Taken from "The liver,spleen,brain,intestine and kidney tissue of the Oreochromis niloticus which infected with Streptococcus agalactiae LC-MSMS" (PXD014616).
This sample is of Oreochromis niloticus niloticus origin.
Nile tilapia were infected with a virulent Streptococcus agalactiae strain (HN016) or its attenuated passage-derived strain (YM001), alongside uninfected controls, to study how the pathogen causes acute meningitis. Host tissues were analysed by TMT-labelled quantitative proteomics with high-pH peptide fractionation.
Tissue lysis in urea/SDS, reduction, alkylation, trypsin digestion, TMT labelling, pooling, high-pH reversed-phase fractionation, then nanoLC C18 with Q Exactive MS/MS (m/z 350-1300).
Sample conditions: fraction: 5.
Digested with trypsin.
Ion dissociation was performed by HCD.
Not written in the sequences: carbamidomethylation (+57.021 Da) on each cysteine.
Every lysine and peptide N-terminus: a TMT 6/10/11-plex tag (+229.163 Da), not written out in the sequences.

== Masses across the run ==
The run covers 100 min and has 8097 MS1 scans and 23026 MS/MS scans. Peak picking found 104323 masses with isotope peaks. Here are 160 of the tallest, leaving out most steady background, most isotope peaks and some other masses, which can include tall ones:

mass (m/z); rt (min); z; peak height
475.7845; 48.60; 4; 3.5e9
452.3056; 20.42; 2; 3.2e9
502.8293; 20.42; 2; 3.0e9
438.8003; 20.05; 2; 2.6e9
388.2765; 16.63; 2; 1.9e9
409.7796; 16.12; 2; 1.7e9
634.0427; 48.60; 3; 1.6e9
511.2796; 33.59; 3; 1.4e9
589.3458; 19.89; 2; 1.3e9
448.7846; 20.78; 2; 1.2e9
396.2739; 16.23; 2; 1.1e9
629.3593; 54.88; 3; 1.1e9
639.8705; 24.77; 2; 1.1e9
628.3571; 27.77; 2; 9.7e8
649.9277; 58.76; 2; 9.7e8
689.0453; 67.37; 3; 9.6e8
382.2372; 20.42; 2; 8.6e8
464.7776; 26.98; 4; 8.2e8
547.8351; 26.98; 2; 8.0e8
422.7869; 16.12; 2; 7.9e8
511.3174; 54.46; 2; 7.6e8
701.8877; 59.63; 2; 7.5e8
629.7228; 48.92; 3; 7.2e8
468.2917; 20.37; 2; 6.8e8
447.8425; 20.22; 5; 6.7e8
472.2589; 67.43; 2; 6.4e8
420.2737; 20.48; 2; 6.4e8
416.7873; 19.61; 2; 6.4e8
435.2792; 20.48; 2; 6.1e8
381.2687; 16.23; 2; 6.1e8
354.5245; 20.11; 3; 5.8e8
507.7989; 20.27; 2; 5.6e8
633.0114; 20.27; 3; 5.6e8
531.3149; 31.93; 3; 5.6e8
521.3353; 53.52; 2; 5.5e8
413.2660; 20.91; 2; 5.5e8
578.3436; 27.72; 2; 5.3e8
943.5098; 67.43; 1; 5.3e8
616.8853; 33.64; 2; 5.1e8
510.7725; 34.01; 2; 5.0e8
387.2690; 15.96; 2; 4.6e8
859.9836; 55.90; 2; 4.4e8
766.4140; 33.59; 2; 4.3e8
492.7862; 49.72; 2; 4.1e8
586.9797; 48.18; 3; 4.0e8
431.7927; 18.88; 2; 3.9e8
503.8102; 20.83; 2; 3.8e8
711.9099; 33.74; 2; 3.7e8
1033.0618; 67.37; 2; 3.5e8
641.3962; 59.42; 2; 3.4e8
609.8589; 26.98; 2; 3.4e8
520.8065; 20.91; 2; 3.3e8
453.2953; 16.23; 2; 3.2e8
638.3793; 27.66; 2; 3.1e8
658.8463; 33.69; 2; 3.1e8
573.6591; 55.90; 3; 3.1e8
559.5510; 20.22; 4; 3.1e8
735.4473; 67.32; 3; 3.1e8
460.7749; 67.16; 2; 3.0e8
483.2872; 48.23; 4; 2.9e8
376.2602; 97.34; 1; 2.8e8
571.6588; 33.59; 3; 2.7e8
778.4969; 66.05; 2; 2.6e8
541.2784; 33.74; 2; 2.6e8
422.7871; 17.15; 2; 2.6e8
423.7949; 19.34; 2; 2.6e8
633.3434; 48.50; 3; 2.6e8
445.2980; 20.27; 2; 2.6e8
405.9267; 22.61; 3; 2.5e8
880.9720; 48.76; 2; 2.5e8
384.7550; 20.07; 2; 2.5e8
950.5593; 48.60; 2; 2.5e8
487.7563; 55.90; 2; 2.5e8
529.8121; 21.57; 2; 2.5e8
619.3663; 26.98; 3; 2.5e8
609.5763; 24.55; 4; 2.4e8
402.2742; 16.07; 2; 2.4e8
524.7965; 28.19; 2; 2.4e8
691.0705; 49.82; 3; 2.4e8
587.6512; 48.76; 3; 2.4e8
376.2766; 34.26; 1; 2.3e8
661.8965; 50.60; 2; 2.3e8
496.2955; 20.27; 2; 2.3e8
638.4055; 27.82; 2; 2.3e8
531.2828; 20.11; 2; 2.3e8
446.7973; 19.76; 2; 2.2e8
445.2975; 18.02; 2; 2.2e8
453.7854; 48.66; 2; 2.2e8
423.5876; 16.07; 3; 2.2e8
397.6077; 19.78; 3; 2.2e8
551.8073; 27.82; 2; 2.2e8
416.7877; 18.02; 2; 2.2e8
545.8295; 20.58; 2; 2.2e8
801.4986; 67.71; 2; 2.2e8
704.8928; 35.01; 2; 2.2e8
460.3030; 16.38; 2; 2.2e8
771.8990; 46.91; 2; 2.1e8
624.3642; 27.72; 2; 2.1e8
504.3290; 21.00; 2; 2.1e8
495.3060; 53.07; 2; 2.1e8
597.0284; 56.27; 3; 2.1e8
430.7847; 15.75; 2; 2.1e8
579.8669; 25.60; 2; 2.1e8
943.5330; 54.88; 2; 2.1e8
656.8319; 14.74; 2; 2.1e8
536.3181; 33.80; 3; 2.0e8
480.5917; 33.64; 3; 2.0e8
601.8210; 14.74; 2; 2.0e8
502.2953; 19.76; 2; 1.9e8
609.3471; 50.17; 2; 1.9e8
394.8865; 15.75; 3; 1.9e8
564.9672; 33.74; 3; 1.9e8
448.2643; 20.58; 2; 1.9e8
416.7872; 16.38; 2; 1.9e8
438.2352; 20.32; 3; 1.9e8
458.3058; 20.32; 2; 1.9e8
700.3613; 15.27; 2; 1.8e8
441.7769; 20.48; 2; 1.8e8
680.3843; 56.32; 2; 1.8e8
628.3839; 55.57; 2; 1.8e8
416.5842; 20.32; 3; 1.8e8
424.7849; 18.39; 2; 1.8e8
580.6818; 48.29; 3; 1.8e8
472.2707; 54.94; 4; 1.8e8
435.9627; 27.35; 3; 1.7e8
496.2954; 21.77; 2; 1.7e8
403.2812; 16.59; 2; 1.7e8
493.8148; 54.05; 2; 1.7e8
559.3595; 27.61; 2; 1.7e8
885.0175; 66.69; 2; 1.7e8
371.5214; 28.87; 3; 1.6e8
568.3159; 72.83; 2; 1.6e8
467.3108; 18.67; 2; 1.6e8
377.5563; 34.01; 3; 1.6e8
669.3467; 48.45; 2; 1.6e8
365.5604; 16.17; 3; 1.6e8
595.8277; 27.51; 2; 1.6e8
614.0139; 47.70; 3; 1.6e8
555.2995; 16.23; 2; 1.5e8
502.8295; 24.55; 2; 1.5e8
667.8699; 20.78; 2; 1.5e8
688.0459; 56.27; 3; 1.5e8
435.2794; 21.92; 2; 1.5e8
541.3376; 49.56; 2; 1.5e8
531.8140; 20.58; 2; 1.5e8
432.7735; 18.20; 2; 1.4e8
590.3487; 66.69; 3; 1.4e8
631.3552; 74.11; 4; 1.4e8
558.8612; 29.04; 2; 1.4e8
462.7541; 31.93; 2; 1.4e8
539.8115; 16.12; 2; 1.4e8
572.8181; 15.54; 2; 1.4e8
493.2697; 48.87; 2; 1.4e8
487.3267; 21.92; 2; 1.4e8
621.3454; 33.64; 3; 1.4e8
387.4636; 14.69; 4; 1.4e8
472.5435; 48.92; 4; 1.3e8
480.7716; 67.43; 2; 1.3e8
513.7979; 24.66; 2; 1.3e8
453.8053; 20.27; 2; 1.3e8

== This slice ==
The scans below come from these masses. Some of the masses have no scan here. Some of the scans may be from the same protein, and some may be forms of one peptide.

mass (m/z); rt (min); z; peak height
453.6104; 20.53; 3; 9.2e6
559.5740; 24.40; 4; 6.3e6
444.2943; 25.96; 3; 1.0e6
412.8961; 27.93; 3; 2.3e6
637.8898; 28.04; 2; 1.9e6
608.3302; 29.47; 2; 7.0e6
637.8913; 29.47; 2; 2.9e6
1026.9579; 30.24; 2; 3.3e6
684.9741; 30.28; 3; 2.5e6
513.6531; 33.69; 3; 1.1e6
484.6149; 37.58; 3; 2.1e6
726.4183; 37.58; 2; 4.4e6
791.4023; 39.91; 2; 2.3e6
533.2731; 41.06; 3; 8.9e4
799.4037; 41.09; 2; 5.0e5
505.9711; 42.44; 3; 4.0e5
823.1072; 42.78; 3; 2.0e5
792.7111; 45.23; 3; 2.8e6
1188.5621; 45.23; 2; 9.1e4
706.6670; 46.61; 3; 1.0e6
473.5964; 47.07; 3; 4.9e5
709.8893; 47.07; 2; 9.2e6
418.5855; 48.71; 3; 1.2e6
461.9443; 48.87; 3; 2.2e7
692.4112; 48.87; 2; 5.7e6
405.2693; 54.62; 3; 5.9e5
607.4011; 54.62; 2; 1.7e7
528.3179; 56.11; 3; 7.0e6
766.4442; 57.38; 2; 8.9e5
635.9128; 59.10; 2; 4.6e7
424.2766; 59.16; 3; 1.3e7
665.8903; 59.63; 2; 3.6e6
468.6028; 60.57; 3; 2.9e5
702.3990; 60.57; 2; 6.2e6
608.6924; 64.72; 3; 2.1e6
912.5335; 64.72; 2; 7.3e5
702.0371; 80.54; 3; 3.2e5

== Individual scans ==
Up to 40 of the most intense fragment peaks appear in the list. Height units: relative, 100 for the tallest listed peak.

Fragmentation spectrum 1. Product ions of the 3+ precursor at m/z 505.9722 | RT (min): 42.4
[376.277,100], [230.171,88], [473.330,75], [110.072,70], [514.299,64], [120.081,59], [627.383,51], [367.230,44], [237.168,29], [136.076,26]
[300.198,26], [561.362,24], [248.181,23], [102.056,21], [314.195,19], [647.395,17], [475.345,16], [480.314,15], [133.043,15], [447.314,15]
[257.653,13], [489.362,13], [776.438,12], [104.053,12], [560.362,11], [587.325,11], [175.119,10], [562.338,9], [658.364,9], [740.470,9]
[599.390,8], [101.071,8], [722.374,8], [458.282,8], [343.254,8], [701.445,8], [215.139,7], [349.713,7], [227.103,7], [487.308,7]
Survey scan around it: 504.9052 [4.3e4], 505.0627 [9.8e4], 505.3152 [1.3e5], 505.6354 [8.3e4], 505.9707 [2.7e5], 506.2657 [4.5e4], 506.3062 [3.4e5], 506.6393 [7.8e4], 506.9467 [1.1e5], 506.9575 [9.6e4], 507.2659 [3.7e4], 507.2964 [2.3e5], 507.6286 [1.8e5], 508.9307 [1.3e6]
Sequence: HFLIESSPK
Certainty: 99%
Fragment annotation: 102.06 imm. E | 110.07 imm. H | 120.08 imm. F | 230.17 whole tag | 237.17 y2²⁺ | 257.65 b2²⁺ | 314.20 b3²⁺ | 367.23 b1 | 376.28 y1 | 473.33 y2 | 514.30 b2 | 560.36 y3 | 599.39 a3 | 627.38 b3 | 647.40 y4 | 740.47 b4 | 776.44 y5

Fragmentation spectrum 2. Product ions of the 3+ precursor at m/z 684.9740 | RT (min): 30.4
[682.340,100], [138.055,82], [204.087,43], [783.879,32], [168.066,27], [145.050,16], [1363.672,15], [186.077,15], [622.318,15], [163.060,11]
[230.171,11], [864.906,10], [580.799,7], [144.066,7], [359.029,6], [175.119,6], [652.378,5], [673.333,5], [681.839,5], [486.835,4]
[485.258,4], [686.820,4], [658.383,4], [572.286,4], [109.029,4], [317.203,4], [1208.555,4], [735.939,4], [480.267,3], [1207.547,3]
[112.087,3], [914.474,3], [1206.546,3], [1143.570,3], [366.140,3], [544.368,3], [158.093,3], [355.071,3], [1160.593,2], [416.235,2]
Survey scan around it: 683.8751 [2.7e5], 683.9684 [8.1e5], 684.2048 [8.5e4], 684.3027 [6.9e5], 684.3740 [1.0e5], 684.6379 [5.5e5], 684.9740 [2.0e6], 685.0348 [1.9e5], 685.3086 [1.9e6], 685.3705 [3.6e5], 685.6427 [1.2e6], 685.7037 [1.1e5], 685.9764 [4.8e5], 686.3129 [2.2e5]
Sequence: SYFN[+892.3172]TSGR
Certainty: 90%
Fragment annotation: 112.09 imm. R-NH3 | 138.06 HexNAc fragment oxonium | 144.07 HexNAc fragment oxonium | 158.09 y1-NH3 | 168.07 HexNAc-2H2O oxonium | 175.12 y1 | 186.08 HexNAc-H2O oxonium | 204.09 HexNAc oxonium | 230.17 whole tag | 317.20 b1 | 366.14 HexHexNAc oxonium | 480.27 b2 | 580.80 Y0²⁺ | 682.34 Y1²⁺ | 783.88 Y2²⁺ | 864.91 Y3²⁺ | 1160.59 Y0 | 1363.67 Y1

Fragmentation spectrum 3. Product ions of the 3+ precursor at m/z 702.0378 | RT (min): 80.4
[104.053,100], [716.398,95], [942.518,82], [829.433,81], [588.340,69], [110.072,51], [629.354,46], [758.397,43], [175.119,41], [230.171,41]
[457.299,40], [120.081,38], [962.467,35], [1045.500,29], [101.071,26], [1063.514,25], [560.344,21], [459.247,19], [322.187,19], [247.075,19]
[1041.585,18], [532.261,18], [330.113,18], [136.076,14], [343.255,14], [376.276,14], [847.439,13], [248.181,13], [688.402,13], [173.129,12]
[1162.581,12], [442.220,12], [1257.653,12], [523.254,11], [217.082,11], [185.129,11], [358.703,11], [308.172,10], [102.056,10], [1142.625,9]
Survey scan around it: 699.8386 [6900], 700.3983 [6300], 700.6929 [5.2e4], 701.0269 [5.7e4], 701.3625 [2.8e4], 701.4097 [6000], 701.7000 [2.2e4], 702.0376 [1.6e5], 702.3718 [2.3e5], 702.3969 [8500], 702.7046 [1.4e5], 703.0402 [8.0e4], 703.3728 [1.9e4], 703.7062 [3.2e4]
Sequence: IGGMQMDTVLAEGLHFR
Certainty: 99%
Fragment annotation: 101.07 imm. Q | 102.06 imm. E | 104.05 imm. M | 110.07 imm. H | 120.08 imm. F | 175.12 y1 | 185.13 internal LA | 217.08 internal DT | 230.17 whole tag | 247.08 internal MD | 308.17 internal GLH | 322.19 y2 | 343.26 b1 | 442.22 y3-NH3 | 457.30 b3 | 459.25 y3 | 560.34 a4 | 588.34 b4 | 629.35 y5 | 688.40 a5 | 716.40 b5 | 758.40 y6 | 829.43 y7 | 847.44 b6 | 942.52 y8 | 962.47 b7 | 1041.59 y9 | 1045.50 b8-H2O | 1063.51 b8 | 1142.63 y10 | 1162.58 b9 | 1257.65 y11

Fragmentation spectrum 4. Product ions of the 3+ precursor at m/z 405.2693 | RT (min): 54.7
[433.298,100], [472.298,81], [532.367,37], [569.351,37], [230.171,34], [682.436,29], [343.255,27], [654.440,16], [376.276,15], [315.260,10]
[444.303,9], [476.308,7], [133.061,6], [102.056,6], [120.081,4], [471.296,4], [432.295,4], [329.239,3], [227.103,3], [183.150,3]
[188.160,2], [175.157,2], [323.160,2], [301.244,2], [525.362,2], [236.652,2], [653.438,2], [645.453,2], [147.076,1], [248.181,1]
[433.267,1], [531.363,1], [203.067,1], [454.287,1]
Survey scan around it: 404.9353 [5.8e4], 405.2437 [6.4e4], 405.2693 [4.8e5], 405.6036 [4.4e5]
Sequence: LEPLVGK
Certainty: 99%
Fragment annotation: 102.06 imm. E | 227.10 internal EP | 230.17 whole tag | 315.26 a1 | 343.26 b1 | 376.28 y1 | 433.30 y2 | 444.30 a2 | 454.29 b2-H2O | 472.30 b2 | 532.37 y3 | 569.35 b3 | 645.45 y4 | 654.44 a4 | 682.44 b4

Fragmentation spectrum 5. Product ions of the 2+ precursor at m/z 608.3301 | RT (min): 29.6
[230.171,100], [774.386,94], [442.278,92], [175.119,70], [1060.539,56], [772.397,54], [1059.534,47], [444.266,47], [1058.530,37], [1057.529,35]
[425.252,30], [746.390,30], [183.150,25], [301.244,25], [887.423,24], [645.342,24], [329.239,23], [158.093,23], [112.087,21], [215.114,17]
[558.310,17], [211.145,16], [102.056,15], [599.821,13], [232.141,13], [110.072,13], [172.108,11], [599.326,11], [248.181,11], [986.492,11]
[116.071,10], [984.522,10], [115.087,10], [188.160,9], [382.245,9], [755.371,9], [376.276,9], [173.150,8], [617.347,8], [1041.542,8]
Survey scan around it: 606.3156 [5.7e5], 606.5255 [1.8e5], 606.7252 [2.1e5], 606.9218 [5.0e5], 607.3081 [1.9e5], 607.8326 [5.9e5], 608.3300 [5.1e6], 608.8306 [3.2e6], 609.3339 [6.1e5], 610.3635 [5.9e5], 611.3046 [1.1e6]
Sequence: VDNSEPIGR
Certainty: 50%
Could also be: VDNSEPLGR, 50%
I/L variants: identical fragment masses.
Fragment annotation (best match): 102.06 imm. E | 112.09 imm. R-NH3 | 158.09 y1-NH3 | 175.12 y1 | 183.15 internal PI-CO | 211.15 internal PI | 215.11 y2-NH3 | 230.17 whole tag | 232.14 y2 | 301.24 a1 | 329.24 b1 | 425.25 y4-NH3 | 442.28 y4 | 444.27 b2 | 558.31 b3 | 599.33 prec-H2O²⁺ | 599.82 prec-NH3²⁺ | 617.35 a4 | 645.34 b4 | 746.39 a5 | 755.37 y7-NH3 | 772.40 y7 | 774.39 b5 | 887.42 y8 | 984.52 b7 | 1041.54 b8

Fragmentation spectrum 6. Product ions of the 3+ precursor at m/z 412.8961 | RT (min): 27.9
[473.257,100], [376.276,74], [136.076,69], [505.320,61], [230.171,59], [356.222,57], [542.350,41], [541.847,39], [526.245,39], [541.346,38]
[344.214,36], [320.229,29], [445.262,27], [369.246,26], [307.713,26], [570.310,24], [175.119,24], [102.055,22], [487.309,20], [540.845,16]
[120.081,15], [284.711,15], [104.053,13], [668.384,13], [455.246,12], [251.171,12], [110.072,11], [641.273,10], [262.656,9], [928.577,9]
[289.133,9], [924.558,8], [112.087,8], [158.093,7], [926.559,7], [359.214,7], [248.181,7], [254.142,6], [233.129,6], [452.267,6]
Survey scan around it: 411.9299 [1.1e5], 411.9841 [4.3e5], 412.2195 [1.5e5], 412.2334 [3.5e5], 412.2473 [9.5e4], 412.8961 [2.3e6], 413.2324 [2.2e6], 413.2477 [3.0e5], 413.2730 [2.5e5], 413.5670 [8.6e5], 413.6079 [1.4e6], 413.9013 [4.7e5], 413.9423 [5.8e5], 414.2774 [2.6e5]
Sequence: RPLN[+0.9840]GYMR
Certainty: 60%
Could also be: anything else, 40%
Fragment annotation: 104.05 imm. M | 112.09 imm. R-NH3 | 136.08 imm. Y | 158.09 y1-NH3 | 175.12 y1 | 230.17 whole tag | 289.13 y2-NH3 | 356.22 b4²⁺ | 526.25 y4 | 641.27 y5

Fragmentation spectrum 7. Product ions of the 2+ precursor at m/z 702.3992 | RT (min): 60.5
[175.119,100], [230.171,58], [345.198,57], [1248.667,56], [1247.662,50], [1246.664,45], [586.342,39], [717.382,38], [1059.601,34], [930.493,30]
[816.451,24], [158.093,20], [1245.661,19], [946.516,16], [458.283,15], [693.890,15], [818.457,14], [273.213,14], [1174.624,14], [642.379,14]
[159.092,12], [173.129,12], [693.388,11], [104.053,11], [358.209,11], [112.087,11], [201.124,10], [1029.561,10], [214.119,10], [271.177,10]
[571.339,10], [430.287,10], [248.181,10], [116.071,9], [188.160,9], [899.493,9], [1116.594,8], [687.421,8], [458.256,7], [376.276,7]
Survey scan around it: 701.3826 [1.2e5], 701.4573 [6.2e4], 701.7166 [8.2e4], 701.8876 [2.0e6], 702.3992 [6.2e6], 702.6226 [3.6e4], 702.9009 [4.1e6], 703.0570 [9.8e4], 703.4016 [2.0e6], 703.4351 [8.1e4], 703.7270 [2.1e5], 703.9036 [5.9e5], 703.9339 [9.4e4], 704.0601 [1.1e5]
Sequence: DLQMVNVSLR
Certainty: 99%
Fragment annotation: 104.05 imm. M | 112.09 imm. R-NH3 | 158.09 y1-NH3 | 173.13 internal SL-CO | 175.12 y1 | 201.12 internal SL | 214.12 internal VN | 230.17 whole tag | 271.18 y2-NH3 | 345.20 b1 | 358.21 y3-NH3 | 430.29 a2 | 458.28 b2 | 586.34 b3 | 687.42 y6 | 693.39 prec-H2O²⁺ | 693.89 prec-NH3²⁺ | 717.38 b4 | 816.45 b5 | 818.46 y7 | 930.49 b6 | 946.52 y8 | 1029.56 b7 | 1059.60 y9 | 1116.59 b8

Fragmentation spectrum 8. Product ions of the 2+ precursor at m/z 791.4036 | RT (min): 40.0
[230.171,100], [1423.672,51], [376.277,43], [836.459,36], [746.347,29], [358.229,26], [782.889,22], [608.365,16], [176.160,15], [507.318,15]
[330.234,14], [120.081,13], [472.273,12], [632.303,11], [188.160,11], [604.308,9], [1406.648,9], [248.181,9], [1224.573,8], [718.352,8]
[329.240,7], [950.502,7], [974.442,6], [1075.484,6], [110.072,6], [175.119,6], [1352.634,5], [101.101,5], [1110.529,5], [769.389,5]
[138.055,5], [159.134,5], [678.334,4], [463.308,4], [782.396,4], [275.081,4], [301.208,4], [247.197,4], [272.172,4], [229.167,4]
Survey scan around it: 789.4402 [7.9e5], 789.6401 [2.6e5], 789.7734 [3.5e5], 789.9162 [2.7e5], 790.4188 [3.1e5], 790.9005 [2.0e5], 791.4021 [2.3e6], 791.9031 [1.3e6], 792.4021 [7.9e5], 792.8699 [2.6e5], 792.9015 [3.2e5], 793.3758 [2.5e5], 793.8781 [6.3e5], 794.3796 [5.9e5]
Sequence: QNCNPMTMK
Certainty: 99%
Fragment annotation: 230.17 whole tag | 275.08 internal NC | 330.23 a1 | 358.23 b1 | 376.28 y1 | 472.27 b2 | 507.32 y2 | 604.31 a3 | 608.37 y3 | 632.30 b3 | 718.35 a4 | 746.35 b4 | 782.40 prec-H2O²⁺ | 782.89 prec-NH3²⁺ | 836.46 y5 | 950.50 y6 | 974.44 b6 | 1075.48 b7 | 1110.53 y7 | 1224.57 y8

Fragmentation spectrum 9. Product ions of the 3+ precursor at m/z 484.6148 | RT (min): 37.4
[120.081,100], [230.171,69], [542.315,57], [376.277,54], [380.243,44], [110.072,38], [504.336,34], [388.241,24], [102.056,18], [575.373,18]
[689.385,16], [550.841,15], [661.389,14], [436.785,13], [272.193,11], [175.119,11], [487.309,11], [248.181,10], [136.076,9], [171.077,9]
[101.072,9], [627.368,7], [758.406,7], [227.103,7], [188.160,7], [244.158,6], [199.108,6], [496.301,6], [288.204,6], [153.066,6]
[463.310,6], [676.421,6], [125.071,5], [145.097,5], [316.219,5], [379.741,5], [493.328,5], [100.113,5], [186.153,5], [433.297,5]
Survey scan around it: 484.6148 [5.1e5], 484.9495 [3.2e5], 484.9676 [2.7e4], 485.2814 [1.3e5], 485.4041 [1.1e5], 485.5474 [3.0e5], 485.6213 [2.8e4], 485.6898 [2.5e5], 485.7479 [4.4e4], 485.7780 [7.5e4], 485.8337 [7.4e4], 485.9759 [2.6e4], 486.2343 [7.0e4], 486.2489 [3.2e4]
Sequence: GTPGFSTAQK
Certainty: 99%
Fragment annotation: 101.07 imm. Q | 120.08 imm. F | 199.11 internal TP | 230.17 whole tag | 244.16 y2-NH3²⁺ | 376.28 y1 | 388.24 b2 | 487.31 y2-NH3 | 504.34 y2 | 542.32 b4 | 575.37 y3 | 661.39 a5 | 676.42 y4 | 689.39 b5 | 758.41 b6-H2O

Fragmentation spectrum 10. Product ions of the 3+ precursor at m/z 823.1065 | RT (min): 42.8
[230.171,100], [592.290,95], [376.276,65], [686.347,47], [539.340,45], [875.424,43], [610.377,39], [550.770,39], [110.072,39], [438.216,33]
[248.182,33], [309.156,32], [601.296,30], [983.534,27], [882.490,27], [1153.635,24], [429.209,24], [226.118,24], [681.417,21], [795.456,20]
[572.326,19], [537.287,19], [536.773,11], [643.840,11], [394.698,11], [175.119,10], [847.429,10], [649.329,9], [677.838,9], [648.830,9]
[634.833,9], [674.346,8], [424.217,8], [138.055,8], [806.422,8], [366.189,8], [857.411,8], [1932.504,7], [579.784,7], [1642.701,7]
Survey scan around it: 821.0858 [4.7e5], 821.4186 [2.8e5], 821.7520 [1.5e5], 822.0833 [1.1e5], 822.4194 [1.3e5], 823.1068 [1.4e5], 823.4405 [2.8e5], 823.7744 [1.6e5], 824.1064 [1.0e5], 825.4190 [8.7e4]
Sequence: GSYHGGSPQTIGLTSNAAYK
Certainty: 99%
Fragment annotation: 110.07 imm. H | 226.12 internal PQ | 230.17 whole tag | 366.19 b5²⁺ | 376.28 y1 | 394.70 b6²⁺ | 429.21 b7-H2O²⁺ | 438.22 b7²⁺ | 537.29 b3 | 539.34 y2 | 550.77 b9²⁺ | 592.29 b10-H2O²⁺ | 601.30 b10²⁺ | 610.38 y3 | 648.83 b11-H2O²⁺ | 649.33 b11-NH3²⁺ | 674.35 b4 | 677.84 b12-NH3²⁺ | 681.42 y4 | 686.35 b12²⁺ | 795.46 y5 | 847.43 a7 | 857.41 b7-H2O | 875.42 b7 | 882.49 y6 | 983.53 y7 | 1153.64 y9

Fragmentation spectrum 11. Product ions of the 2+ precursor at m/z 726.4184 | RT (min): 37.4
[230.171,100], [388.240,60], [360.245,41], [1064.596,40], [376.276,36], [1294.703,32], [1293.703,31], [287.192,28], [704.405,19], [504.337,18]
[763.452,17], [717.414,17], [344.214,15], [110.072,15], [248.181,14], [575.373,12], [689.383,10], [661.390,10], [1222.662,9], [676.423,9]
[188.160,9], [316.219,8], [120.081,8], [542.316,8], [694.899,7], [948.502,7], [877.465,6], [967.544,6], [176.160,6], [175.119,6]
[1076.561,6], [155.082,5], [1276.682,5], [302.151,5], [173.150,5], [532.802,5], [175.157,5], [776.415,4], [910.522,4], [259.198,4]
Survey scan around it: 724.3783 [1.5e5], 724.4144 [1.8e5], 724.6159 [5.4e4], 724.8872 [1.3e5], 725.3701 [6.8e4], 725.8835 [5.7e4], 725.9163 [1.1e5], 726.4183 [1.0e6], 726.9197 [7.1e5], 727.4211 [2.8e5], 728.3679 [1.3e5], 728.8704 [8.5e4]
The same neutral mass as scan 9, in a different charge state and at about the same time. Shared peaks include scan 9's b2, b4, b5, y1, y2, y3 and y4.
Sequence: GTPGFSTAQK
Certainty: 99%
Fragment annotation: 120.08 imm. F | 155.08 internal PG | 230.17 whole tag | 259.20 a1 | 287.19 b1 | 302.15 internal PGF | 360.25 a2 | 376.28 y1 | 388.24 b2 | 504.34 y2 | 532.80 y8²⁺ | 542.32 b4 | 575.37 y3 | 661.39 a5 | 676.42 y4 | 689.38 b5 | 717.41 prec-H2O²⁺ | 763.45 y5 | 776.42 b6 | 877.47 b7 | 910.52 y6 | 948.50 b8 | 967.54 y7 | 1064.60 y8 | 1076.56 b9

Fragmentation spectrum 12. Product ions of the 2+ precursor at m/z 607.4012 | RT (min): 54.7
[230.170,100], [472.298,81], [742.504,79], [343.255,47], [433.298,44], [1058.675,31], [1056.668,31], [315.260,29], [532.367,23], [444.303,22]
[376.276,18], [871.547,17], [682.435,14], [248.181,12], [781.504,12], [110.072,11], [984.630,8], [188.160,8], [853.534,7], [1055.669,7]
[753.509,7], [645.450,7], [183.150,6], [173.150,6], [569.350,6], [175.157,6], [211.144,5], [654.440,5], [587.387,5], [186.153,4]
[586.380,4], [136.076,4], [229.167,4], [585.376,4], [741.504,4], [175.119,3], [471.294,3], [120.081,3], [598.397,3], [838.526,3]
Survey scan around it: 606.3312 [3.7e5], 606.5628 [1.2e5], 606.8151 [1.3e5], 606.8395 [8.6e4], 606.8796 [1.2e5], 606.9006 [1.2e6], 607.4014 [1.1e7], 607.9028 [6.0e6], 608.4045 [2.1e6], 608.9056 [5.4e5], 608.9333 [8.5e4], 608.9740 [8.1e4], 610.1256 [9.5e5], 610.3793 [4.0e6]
Same neutral mass as scan 4, at another charge and at about the same time. Recurring here: that scan's b1, b2, b3, b4, y1, y2, y3 and y4.
Sequence: LEPLVGK
Certainty: 99%
Fragment annotation: 183.15 internal PL-CO | 211.14 internal PL | 230.17 whole tag | 315.26 a1 | 343.26 b1 | 376.28 y1 | 433.30 y2 | 444.30 a2 | 472.30 b2 | 532.37 y3 | 569.35 b3 | 598.40 prec-H2O²⁺ | 645.45 y4 | 654.44 a4 | 682.44 b4 | 742.50 y5 | 753.51 a5 | 781.50 b5 | 838.53 b6 | 853.53 y6-H2O | 871.55 y6

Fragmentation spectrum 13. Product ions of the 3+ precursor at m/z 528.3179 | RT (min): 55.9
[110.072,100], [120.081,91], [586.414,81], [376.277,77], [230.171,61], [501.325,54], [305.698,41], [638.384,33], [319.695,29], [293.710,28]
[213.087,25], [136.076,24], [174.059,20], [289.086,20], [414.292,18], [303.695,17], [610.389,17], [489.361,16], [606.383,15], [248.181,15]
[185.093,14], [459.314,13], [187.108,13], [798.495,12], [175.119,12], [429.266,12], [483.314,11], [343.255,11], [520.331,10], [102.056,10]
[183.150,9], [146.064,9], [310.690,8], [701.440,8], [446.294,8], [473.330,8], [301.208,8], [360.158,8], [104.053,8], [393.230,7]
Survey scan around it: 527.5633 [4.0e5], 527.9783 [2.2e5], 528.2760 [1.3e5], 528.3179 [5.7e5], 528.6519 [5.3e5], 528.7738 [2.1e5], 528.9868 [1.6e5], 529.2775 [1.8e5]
Sequence: LASHFPDPLK
Certainty: 99%
Fragment annotation: 110.07 imm. H | 120.08 imm. F | 185.09 internal PD-CO | 213.09 internal PD | 230.17 whole tag | 293.71 y3²⁺ | 310.69 b4-H2O²⁺ | 319.70 b4²⁺ | 343.26 b1 | 360.16 internal FPD | 376.28 y1 | 393.23 b5²⁺ | 414.29 b2 | 473.33 a3 | 483.31 b3-H2O | 489.36 y2 | 501.33 b3 | 586.41 y3 | 610.39 a4 | 638.38 b4 | 701.44 y4 | 798.50 y5

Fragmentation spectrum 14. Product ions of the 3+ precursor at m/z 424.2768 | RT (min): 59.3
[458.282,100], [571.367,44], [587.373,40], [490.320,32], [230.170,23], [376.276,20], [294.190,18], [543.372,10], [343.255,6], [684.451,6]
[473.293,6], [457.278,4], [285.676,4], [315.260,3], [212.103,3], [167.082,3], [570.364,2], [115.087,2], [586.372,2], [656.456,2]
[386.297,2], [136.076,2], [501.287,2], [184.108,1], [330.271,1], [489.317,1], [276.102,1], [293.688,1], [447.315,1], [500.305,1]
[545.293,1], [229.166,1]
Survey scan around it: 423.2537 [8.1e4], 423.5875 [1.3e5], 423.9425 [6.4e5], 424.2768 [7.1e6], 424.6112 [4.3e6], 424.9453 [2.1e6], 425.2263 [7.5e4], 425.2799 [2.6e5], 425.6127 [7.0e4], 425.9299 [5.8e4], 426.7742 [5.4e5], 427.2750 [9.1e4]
Sequence: IDIIPNK
Certainty: 55%
Could also be: LDILPNK, 40%
I/L variants: identical fragment masses.
Fragment annotation (best match): 184.11 internal PN-CO | 212.10 internal PN | 230.17 whole tag | 285.68 y3-NH3²⁺ | 294.19 y3²⁺ | 315.26 a1 | 343.26 b1 | 376.28 y1 | 458.28 b2 | 473.29 y2-NH3 | 490.32 y2 | 543.37 a3 | 571.37 b3 | 587.37 y3 | 656.46 a4 | 684.45 b4

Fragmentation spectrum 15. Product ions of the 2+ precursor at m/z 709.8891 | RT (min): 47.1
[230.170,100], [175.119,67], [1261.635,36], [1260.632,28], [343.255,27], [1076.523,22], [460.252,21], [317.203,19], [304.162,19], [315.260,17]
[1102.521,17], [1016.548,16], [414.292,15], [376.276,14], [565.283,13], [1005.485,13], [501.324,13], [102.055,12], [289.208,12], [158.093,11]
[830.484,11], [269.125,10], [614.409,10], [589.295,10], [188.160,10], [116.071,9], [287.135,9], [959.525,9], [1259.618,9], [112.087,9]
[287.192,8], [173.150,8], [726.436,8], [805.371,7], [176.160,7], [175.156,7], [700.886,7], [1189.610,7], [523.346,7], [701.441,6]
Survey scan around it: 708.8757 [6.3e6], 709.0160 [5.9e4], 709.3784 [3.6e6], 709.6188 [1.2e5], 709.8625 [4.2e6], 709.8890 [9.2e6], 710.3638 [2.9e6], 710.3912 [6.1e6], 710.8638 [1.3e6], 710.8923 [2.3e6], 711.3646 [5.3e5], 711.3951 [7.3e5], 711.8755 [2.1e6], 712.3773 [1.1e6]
Sequence: LASISEEGVER
Certainty: 99%
Fragment annotation: 102.06 imm. E | 112.09 imm. R-NH3 | 158.09 y1-NH3 | 175.12 y1 | 230.17 whole tag | 287.14 y2-NH3 | 304.16 y2 | 315.26 a1 | 343.26 b1 | 414.29 b2 | 460.25 y4 | 501.32 b3 | 589.30 y5 | 614.41 b4 | 700.89 prec-H2O²⁺ | 701.44 b5 | 805.37 y7 | 830.48 b6 | 959.53 b7 | 1005.49 y9 | 1016.55 b8 | 1076.52 y10

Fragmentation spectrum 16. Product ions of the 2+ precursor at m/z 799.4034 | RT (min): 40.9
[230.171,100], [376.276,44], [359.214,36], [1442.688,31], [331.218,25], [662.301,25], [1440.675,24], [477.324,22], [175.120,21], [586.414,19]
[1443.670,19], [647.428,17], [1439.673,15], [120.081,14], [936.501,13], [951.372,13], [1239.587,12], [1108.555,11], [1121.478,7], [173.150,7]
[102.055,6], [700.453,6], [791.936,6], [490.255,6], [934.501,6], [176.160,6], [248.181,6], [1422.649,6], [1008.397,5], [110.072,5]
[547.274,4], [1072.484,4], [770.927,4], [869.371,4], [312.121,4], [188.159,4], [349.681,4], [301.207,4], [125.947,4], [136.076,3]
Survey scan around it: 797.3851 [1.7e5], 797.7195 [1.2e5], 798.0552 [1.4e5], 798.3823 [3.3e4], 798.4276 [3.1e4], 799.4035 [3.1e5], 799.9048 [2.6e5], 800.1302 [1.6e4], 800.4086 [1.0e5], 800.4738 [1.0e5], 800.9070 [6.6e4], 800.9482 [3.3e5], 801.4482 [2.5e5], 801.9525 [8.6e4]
Sequence: EMGDCEGITK
Certainty: 99%
Fragment annotation: 102.06 imm. E | 230.17 whole tag | 331.22 a1 | 359.21 b1 | 376.28 y1 | 477.32 y2 | 490.26 b2 | 547.27 b3 | 647.43 y4 | 662.30 b4 | 936.50 y6 | 951.37 b6 | 1008.40 b7 | 1108.56 y8 | 1121.48 b8 | 1239.59 y9

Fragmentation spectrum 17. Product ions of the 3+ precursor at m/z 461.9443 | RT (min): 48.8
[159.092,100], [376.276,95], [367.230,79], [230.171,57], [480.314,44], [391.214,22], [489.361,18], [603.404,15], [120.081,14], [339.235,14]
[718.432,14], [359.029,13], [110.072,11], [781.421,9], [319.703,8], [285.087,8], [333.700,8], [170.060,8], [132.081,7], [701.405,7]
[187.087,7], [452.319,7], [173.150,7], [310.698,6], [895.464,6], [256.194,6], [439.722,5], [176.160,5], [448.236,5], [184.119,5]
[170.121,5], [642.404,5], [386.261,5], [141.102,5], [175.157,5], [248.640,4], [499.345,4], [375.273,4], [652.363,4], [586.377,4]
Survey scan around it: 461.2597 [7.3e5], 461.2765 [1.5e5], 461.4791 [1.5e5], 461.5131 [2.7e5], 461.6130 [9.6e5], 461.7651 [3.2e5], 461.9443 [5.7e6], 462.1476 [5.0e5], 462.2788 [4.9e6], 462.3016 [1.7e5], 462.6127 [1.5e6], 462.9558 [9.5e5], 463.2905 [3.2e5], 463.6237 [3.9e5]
Sequence: HLWDNIK
Certainty: 99%
Fragment annotation: 110.07 imm. H | 159.09 imm. W | 184.12 b1²⁺ | 230.17 whole tag | 333.70 b3²⁺ | 339.24 a1 | 367.23 b1 | 376.28 y1 | 391.21 b4²⁺ | 439.72 b5-NH3²⁺ | 448.24 b5²⁺ | 452.32 a2 | 480.31 b2 | 489.36 y2 | 586.38 y3-NH3 | 603.40 y3 | 701.41 y4-NH3 | 718.43 y4 | 781.42 b4 | 895.46 b5

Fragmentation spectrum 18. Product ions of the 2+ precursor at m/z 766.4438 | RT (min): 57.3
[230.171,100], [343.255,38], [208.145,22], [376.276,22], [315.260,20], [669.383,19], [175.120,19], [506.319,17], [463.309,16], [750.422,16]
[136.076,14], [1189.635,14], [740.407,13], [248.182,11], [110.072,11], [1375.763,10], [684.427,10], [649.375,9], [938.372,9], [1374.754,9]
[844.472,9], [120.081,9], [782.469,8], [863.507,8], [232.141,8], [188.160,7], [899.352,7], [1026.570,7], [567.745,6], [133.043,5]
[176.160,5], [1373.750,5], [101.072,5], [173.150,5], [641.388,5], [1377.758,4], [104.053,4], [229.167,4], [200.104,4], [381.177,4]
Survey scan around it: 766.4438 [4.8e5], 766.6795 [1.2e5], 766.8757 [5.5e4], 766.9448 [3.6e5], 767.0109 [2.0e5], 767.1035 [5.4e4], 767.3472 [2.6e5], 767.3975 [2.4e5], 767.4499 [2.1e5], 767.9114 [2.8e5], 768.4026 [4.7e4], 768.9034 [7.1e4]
Sequence: IYYITGESK
Certainty: 99%
Fragment annotation: 136.08 imm. Y | 230.17 whole tag | 315.26 a1 | 343.26 b1 | 376.28 y1 | 463.31 y2 | 506.32 b2 | 641.39 a3 | 649.38 y4 | 669.38 b3 | 750.42 y5 | 782.47 b4 | 863.51 y6 | 1026.57 y7 | 1189.64 y8

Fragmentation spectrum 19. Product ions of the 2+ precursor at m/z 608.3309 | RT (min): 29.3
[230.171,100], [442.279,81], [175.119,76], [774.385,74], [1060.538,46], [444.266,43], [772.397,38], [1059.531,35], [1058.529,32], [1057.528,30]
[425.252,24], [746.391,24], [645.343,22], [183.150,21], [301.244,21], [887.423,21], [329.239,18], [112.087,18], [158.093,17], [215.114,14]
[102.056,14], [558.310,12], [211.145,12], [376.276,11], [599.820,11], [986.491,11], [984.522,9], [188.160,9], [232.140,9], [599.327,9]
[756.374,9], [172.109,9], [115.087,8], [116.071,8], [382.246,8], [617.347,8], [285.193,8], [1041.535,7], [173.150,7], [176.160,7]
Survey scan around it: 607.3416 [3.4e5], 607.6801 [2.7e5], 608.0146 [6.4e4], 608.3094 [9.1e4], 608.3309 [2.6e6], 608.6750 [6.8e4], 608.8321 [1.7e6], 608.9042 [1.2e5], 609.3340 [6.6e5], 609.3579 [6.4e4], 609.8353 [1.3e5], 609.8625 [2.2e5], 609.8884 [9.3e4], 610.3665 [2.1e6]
Sequence: VDNSEPIGR
Certainty: 50%
Could also be: VDNSEPLGR, 50%
I/L variants: identical fragment masses.
Fragment annotation (best match): 102.06 imm. E | 112.09 imm. R-NH3 | 158.09 y1-NH3 | 175.12 y1 | 183.15 internal PI-CO | 211.15 internal PI | 215.11 y2-NH3 | 230.17 whole tag | 232.14 y2 | 301.24 a1 | 329.24 b1 | 425.25 y4-NH3 | 442.28 y4 | 444.27 b2 | 558.31 b3 | 599.33 prec-H2O²⁺ | 599.82 prec-NH3²⁺ | 617.35 a4 | 645.34 b4 | 746.39 a5 | 756.37 b5-H2O | 772.40 y7 | 774.39 b5 | 887.42 y8 | 984.52 b7 | 1041.54 b8

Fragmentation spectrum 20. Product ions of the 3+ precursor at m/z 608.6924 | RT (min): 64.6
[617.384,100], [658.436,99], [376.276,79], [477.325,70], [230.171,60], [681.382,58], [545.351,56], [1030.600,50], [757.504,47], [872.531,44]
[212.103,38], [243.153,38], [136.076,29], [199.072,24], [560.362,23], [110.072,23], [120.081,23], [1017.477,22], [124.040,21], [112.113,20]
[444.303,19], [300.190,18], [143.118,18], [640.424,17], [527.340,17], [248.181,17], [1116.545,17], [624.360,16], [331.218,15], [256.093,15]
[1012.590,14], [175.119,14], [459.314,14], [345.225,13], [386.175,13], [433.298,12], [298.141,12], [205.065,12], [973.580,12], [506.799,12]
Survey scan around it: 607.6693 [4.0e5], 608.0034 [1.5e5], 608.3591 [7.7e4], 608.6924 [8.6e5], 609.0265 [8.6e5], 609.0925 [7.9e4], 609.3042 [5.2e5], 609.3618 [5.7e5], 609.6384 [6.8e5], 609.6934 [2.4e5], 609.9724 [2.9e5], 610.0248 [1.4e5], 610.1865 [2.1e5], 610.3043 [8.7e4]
Sequence: TLTLVDTGIGM[+15.9949]TK
Certainty: 99%
Fragment annotation: 205.07 internal GM[+15.9949] | 230.17 whole tag | 331.22 b1 | 376.28 y1 | 444.30 b2 | 459.31 y2-H2O | 477.33 y2 | 527.34 b3-H2O | 545.35 b3 | 560.36 y3-CH4SO | 617.38 y4-CH4SO | 624.36 y3 | 640.42 b4-H2O | 658.44 b4 | 681.38 y4 | 757.50 b5 | 872.53 b6 | 973.58 b7 | 1012.59 b8-H2O | 1030.60 b8

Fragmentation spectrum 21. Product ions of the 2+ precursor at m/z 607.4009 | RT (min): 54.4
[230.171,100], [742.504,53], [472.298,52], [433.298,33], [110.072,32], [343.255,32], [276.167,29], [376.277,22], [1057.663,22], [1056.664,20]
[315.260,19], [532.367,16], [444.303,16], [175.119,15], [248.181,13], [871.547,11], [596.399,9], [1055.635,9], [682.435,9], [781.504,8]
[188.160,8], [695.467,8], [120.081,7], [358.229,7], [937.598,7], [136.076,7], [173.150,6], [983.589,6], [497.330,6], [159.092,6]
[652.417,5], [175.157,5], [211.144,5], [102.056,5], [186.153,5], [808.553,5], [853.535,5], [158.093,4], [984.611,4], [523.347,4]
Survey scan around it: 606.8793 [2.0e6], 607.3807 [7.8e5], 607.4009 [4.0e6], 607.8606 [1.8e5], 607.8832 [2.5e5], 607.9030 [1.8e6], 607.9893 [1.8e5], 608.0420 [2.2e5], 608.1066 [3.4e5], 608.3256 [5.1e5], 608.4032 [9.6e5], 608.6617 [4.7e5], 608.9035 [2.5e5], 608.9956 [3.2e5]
Same precursor as scan 12 and at about the same time. Shared peaks include scan 12's b2, b4, b5, y1, y2, y3, y5 and y6.
Sequence: LEPLVGK
Certainty: 99%
Fragment annotation: 102.06 imm. E | 211.14 internal PL | 230.17 whole tag | 315.26 a1 | 343.26 b1 | 376.28 y1 | 433.30 y2 | 444.30 a2 | 472.30 b2 | 532.37 y3 | 682.44 b4 | 742.50 y5 | 781.50 b5 | 853.54 y6-H2O | 871.55 y6

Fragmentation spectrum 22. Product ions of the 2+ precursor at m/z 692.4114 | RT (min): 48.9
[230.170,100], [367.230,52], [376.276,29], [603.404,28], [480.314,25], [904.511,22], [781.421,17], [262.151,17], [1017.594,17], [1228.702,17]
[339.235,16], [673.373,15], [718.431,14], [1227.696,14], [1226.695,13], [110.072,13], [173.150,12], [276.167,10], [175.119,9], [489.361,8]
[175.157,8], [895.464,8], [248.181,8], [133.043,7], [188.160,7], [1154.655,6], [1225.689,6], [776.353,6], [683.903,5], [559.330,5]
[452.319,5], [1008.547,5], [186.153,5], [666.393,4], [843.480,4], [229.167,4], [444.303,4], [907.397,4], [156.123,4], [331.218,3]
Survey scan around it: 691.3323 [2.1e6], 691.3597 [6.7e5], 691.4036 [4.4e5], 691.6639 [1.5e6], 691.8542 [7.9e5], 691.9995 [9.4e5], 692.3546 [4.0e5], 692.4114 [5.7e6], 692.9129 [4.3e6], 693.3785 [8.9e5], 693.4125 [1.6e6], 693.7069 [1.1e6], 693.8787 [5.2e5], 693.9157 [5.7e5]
Same neutral mass as scan 17, at another charge and at about the same time. Shared peaks include scan 17's b1, b2, b4, b5, y1, y2, y3 and y4.
Sequence: HLWDNIK
Certainty: 99%
Fragment annotation: 110.07 imm. H | 230.17 whole tag | 339.24 a1 | 367.23 b1 | 376.28 y1 | 452.32 a2 | 480.31 b2 | 489.36 y2 | 603.40 y3 | 666.39 b3 | 683.90 prec-NH3²⁺ | 718.43 y4 | 781.42 b4 | 895.46 b5 | 904.51 y5 | 1008.55 b6 | 1017.59 y6

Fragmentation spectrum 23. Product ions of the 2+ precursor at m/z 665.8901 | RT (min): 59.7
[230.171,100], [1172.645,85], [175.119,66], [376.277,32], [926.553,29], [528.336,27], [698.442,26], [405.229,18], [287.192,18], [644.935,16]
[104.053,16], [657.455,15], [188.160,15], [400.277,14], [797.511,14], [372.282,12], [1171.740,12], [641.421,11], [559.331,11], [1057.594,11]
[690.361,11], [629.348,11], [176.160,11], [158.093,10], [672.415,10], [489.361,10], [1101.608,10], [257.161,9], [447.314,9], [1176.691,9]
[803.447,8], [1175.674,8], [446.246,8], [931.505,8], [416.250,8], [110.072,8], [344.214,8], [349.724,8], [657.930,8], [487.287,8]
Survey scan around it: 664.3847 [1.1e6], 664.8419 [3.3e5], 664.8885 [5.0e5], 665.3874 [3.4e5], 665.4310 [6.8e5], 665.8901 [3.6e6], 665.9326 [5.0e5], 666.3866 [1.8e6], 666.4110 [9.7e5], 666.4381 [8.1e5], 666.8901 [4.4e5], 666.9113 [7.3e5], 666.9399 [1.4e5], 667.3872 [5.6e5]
Sequence: GLQIGVEMVR
Certainty: 99%
Fragment annotation: 104.05 imm. M | 158.09 y1-NH3 | 175.12 y1 | 230.17 whole tag | 257.16 y2-NH3 | 287.19 b1 | 372.28 a2 | 400.28 b2 | 405.23 y3 | 528.34 b3 | 641.42 b4 | 690.36 y6 | 698.44 b5 | 797.51 b6 | 803.45 y7 | 926.55 b7 | 931.51 y8 | 1057.59 b8

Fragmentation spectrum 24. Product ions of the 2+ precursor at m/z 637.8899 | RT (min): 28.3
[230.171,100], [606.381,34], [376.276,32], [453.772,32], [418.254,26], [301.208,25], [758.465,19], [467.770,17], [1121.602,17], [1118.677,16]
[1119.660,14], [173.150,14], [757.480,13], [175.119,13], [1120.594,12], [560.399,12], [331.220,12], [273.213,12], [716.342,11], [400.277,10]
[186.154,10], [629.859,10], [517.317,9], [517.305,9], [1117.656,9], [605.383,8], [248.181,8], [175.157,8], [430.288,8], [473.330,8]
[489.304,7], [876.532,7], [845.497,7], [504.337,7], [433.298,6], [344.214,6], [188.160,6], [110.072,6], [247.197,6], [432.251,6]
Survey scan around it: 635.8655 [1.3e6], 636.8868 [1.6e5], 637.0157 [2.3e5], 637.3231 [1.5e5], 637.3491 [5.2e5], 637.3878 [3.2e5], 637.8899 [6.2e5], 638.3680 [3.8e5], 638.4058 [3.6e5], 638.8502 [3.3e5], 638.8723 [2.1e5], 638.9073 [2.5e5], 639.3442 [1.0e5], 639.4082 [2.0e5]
Sequence: TVSPPSTK
Certainty: 90%
Fragment annotation: 230.17 whole tag | 331.22 b1 | 376.28 y1 | 430.29 b2 | 517.32 b3 | 758.47 y5 | 845.50 y6

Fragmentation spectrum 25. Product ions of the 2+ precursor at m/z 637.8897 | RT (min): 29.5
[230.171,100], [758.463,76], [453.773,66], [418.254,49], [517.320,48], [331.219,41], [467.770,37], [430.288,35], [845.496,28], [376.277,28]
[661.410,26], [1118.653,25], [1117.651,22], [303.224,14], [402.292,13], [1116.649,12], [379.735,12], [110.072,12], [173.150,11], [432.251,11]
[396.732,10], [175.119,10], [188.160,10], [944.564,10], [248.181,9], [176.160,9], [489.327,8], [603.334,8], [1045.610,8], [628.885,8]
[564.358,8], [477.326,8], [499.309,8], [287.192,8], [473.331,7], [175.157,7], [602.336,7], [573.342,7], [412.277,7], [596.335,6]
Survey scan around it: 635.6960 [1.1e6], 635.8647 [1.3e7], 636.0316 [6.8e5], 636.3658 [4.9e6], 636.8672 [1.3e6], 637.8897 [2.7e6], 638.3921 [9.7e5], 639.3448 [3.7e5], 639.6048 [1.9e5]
Same precursor as scan 24. Shared peaks include scan 24's b1, b2, b3, y1, y5 and y6.
Sequence: TVSPPSTK
Certainty: 99%
Fragment annotation: 230.17 whole tag | 303.22 a1 | 331.22 b1 | 376.28 y1 | 379.74 y5²⁺ | 402.29 a2 | 412.28 b2-H2O | 430.29 b2 | 477.33 y2 | 489.33 a3 | 499.31 b3-H2O | 517.32 b3 | 564.36 y3 | 628.89 prec-H2O²⁺ | 661.41 y4 | 758.46 y5 | 845.50 y6 | 944.56 y7

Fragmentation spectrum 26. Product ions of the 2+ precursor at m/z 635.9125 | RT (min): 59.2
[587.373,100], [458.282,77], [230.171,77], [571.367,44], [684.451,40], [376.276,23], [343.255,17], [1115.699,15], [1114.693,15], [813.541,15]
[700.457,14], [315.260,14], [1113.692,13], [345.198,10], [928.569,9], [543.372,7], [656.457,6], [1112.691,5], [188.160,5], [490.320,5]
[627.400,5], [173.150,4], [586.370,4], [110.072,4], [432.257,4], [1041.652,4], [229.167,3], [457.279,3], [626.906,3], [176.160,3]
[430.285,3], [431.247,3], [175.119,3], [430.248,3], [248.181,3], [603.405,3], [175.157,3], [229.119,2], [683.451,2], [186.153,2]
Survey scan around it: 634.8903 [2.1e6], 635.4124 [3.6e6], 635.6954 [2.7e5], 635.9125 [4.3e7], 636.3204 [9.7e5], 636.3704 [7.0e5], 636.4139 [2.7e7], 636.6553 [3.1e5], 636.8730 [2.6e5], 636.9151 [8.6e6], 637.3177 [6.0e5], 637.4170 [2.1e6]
Sequence: IDIIPNK
Certainty: 55%
Could also be: LDILPNK, 40%
I/L variants: identical fragment masses.
Fragment annotation (best match): 229.12 internal DI | 230.17 whole tag | 315.26 a1 | 343.26 b1 | 376.28 y1 | 430.29 a2 | 458.28 b2 | 490.32 y2 | 543.37 a3 | 571.37 b3 | 587.37 y3 | 626.91 prec-H2O²⁺ | 627.40 prec-NH3²⁺ | 656.46 a4 | 684.45 b4 | 700.46 y4 | 813.54 y5 | 928.57 y6

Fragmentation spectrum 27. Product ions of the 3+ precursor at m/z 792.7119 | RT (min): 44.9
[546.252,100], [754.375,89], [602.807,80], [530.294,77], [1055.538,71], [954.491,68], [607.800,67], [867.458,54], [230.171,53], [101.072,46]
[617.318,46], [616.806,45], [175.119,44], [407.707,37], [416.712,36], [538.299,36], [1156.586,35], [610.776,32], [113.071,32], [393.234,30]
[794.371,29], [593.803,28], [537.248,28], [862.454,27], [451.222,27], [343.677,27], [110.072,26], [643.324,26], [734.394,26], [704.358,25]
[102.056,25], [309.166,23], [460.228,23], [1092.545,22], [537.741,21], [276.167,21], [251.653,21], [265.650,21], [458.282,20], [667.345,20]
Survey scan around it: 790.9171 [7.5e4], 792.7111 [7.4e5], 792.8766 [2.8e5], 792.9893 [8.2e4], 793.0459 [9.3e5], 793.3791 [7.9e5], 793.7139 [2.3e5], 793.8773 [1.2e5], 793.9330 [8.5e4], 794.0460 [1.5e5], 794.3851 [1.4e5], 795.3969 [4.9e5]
Sequence: YHSSQSGDETTSLSEYVTR
Certainty: 99%
Fragment annotation: 101.07 imm. Q | 102.06 imm. E | 110.07 imm. H | 175.12 y1 | 230.17 whole tag | 265.65 b2²⁺ | 276.17 y2 | 309.17 b3²⁺ | 343.68 b4-H2O²⁺ | 393.23 b1 | 407.71 b5-H2O²⁺ | 416.71 b5²⁺ | 451.22 b6-H2O²⁺ | 460.23 b6²⁺ | 530.29 b2 | 537.25 b8-H2O²⁺ | 537.74 b8-NH3²⁺ | 538.30 y4 | 546.25 b8²⁺ | 610.78 b9²⁺ | 643.32 y11²⁺ | 667.35 y5 | 704.36 b4 | 754.38 y6 | 867.46 y7 | 954.49 y8 | 1055.54 y9 | 1156.59 y10

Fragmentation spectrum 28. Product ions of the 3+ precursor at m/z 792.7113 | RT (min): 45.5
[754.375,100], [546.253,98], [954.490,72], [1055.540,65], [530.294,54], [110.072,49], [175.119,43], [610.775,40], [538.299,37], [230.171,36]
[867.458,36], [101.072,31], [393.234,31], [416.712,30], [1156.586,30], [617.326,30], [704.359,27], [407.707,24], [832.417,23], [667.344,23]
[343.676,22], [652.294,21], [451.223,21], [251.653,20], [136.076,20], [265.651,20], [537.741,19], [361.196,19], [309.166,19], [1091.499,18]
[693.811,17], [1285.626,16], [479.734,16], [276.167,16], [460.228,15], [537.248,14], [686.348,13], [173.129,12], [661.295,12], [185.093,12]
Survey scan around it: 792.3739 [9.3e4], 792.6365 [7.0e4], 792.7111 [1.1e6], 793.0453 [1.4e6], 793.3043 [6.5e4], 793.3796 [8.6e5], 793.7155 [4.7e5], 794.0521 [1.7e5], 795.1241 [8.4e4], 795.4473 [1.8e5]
Same precursor as scan 27. Recurring here: scan 27's y2, y4, y5, y6, y7, y8, y9 and y10.
Sequence: YHSSQSGDETTSLSEYVTR
Certainty: 99%
Fragment annotation: 101.07 imm. Q | 110.07 imm. H | 136.08 imm. Y | 175.12 y1 | 230.17 whole tag | 265.65 b2²⁺ | 276.17 y2 | 309.17 b3²⁺ | 343.68 b4-H2O²⁺ | 393.23 b1 | 407.71 b5-H2O²⁺ | 416.71 b5²⁺ | 451.22 b6-H2O²⁺ | 460.23 b6²⁺ | 479.73 b7-H2O²⁺ | 530.29 b2 | 537.25 b8-H2O²⁺ | 537.74 b8-NH3²⁺ | 538.30 y4 | 546.25 b8²⁺ | 610.78 b9²⁺ | 617.33 b3 | 652.29 b10-H2O²⁺ | 661.30 b10²⁺ | 667.34 y5 | 686.35 b4-H2O | 704.36 b4 | 754.38 y6 | 832.42 b5 | 867.46 y7 | 954.49 y8 | 1055.54 y9 | 1091.50 b8 | 1156.59 y10 | 1285.63 y11

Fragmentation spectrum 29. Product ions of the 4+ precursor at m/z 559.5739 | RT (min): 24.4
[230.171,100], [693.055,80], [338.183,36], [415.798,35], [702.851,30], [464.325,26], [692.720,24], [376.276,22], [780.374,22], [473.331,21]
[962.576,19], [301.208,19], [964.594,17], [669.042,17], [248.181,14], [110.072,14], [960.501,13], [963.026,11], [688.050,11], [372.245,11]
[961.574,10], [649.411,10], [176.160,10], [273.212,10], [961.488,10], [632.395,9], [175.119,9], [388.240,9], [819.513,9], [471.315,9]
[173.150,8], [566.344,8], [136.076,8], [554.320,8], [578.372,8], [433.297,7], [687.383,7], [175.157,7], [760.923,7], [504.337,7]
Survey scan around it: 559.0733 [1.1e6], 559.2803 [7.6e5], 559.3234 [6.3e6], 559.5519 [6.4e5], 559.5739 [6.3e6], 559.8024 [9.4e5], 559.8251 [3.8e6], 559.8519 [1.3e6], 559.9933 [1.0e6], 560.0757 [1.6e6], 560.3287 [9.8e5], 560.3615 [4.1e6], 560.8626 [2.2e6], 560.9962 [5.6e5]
Sequence: EEKEEGEDKPK at M+1
Certainty: 75%
Could also be: anything else, 25%
Fragment annotation: 230.17 whole tag | 376.28 y1 | 415.80 y3²⁺ | 473.33 y2 | 566.34 y6²⁺ | 702.85 b8²⁺

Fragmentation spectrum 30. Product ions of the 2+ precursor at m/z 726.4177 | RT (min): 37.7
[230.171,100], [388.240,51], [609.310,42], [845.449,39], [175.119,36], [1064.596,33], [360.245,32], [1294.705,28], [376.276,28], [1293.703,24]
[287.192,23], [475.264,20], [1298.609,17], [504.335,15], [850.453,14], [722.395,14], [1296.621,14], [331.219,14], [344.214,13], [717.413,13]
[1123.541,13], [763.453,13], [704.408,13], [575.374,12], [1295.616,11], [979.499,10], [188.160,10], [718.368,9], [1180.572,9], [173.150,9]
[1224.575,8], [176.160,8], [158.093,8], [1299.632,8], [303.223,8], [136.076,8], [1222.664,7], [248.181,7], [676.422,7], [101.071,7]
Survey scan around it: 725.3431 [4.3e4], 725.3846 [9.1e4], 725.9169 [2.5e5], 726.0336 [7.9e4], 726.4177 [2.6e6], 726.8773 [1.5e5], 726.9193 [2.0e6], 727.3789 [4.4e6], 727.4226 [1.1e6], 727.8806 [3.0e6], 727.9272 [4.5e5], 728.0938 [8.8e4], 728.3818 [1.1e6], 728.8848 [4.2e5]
Same precursor as scan 11 and at about the same time. Shared peaks include scan 11's b1, b2, y1, y2, y3, y4, y5 and y8.
Sequence: GTPGFSTAQK
Certainty: 99%
Fragment annotation: 101.07 imm. Q | 230.17 whole tag | 287.19 b1 | 360.25 a2 | 376.28 y1 | 388.24 b2 | 504.34 y2 | 575.37 y3 | 676.42 y4 | 717.41 prec-H2O²⁺ | 763.45 y5 | 1064.60 y8
Probably mixed in: TYDLQESNVR (2+, m/z 727.38): 175.12 y1 | 475.26 y4 | 609.31 b3 | 722.40 b4 | 845.45 y7 | 850.45 b5 | 979.50 b6 | 1123.54 y9 | 1180.57 b8

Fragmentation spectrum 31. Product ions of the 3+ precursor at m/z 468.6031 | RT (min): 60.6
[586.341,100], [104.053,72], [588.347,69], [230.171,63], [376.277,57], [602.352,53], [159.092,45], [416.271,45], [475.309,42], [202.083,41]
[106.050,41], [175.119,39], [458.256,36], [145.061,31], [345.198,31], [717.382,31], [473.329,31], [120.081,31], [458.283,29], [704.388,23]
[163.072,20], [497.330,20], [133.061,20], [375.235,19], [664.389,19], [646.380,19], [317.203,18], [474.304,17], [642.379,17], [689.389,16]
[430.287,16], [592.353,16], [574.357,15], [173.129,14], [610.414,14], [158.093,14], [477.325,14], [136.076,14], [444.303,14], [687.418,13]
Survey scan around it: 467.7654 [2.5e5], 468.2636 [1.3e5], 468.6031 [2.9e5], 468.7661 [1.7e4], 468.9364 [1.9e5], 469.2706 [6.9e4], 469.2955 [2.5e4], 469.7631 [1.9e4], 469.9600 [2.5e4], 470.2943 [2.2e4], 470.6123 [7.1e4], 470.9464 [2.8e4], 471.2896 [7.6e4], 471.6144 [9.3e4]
The same neutral mass as scan 7, in a different charge state and at about the same time. Recurring here: that scan's b1, b2, b3, b4, y1 and y6.
Sequence: DLQMVNVSLR
Certainty: 99%
Fragment annotation: 104.05 imm. M | 158.09 y1-NH3 | 175.12 y1 | 230.17 whole tag | 317.20 a1 | 345.20 b1 | 375.24 y3 | 430.29 a2 | 458.28 b2 | 474.30 y4 | 586.34 b3 | 588.35 y5 | 687.42 y6 | 689.39 a4 | 717.38 b4

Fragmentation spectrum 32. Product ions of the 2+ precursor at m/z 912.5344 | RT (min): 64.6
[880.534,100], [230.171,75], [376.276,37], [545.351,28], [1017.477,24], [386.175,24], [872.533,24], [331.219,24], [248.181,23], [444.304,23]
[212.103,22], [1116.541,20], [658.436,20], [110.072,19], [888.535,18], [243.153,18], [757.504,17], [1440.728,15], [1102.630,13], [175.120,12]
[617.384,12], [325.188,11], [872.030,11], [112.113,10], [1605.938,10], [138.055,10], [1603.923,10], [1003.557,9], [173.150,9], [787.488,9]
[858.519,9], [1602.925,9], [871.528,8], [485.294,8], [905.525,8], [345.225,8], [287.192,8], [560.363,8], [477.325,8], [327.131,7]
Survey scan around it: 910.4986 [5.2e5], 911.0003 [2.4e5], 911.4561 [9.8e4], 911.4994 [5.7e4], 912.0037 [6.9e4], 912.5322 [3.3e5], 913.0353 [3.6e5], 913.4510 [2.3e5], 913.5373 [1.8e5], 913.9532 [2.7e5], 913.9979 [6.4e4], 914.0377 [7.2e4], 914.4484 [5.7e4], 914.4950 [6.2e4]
The same neutral mass as scan 20, in a different charge state and at about the same time. Shared peaks include that scan's b1, b2, b3, b4, b5, b6, y1 and y2.
Sequence: TLTLVDTGIGM[+15.9949]TK
Certainty: 99%
Fragment annotation: 230.17 whole tag | 331.22 b1 | 376.28 y1 | 444.30 b2 | 477.33 y2 | 545.35 b3 | 560.36 y3-CH4SO | 617.38 y4-CH4SO | 658.44 b4 | 757.50 b5 | 787.49 y6-CH4SO | 872.53 b6 | 880.53 prec-CH4SO²⁺ | 888.54 y7-CH4SO | 1102.63 y9-CH4SO

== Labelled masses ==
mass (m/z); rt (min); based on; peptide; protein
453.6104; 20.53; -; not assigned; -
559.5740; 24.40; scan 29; EEKEEGEDKPK at M+1 (uncertain); HSP90AB1, if the peptide is right
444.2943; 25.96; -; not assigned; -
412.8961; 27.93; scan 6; RPLN[+0.9840]GYMR (uncertain); TFAM, if the peptide is right
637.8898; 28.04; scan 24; TVSPPSTK; TFAM
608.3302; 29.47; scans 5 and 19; VDNSEPIGR (I or L uncertain); HSP90AB1
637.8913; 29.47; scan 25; TVSPPSTK; TFAM
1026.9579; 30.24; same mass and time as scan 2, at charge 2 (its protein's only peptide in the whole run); SYFN[+892.3172]TSGR; TPP1 (rests on one peptide)
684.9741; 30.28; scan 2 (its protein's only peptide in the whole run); SYFN[+892.3172]TSGR; TPP1 (rests on one peptide)
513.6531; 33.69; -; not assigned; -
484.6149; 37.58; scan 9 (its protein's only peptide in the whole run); GTPGFSTAQK; IVD (rests on one peptide)
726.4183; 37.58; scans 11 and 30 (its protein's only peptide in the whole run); GTPGFSTAQK; IVD (rests on one peptide)
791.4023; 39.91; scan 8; QNCNPMTMK; AGXT2
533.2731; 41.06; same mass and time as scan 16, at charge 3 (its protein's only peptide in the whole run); EMGDCEGITK; lnpk (rests on one peptide)
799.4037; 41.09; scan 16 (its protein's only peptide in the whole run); EMGDCEGITK; lnpk (rests on one peptide)
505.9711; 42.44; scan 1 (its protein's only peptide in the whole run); HFLIESSPK; TNS1 (rests on one peptide)
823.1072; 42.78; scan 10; GSYHGGSPQTIGLTSNAAYK; AGXT2
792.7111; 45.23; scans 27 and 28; YHSSQSGDETTSLSEYVTR; HSP90AB1
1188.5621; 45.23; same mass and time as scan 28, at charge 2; YHSSQSGDETTSLSEYVTR; HSP90AB1
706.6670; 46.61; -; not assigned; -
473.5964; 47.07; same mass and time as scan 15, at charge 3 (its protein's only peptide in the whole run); LASISEEGVER; PSMB6 (rests on one peptide)
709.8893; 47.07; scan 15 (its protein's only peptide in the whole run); LASISEEGVER; PSMB6 (rests on one peptide)
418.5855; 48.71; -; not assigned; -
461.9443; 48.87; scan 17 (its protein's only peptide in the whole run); HLWDNIK; capns1a (rests on one peptide)
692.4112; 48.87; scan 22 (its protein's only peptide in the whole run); HLWDNIK; capns1a (rests on one peptide)
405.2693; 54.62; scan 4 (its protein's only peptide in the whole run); LEPLVGK; M6PR (rests on one peptide)
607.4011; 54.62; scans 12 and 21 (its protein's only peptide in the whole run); LEPLVGK; M6PR (rests on one peptide)
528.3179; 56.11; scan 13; LASHFPDPLK; AGXT2
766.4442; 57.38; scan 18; IYYITGESK; HSP90AB1
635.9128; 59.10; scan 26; IDIIPNK (I or L uncertain); HSP90AB1
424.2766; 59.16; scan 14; IDIIPNK (I or L uncertain); HSP90AB1
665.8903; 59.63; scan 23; GLQIGVEMVR; AGXT2
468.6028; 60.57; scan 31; DLQMVNVSLR; PHB2
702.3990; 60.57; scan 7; DLQMVNVSLR; PHB2
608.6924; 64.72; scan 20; TLTLVDTGIGM[+15.9949]TK; HSP90AB1
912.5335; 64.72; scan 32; TLTLVDTGIGM[+15.9949]TK; HSP90AB1
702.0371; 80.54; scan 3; IGGMQMDTVLAEGLHFR; PHB2

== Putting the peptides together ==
- Scans 3, 7 and 31: 2 peptides of Prohibitin (PHB2, A0A669B1U3). These scans cover residues 63-79 and 106-115 of its 303 residues.
- Scans 5, 14, 18, 19, 20, 26, 27, 28 and 32: 5 peptides of Heat shock protein 90, alpha (cytosolic), class B member 1 (HSP90AB1, A0A669BBE4). These scans cover residues 99-105, 109-121, 195-203, 482-500 and 508-516 of its 752 residues. Scan 29 may belong here too.
- Scans 8, 10, 13 and 23: 4 peptides of Alanine--glyoxylate aminotransferase 2, mitochondrial (AGXT2, I3JLI5). These scans cover residues 75-83, 158-167, 200-219 and 439-448 of its 533 residues.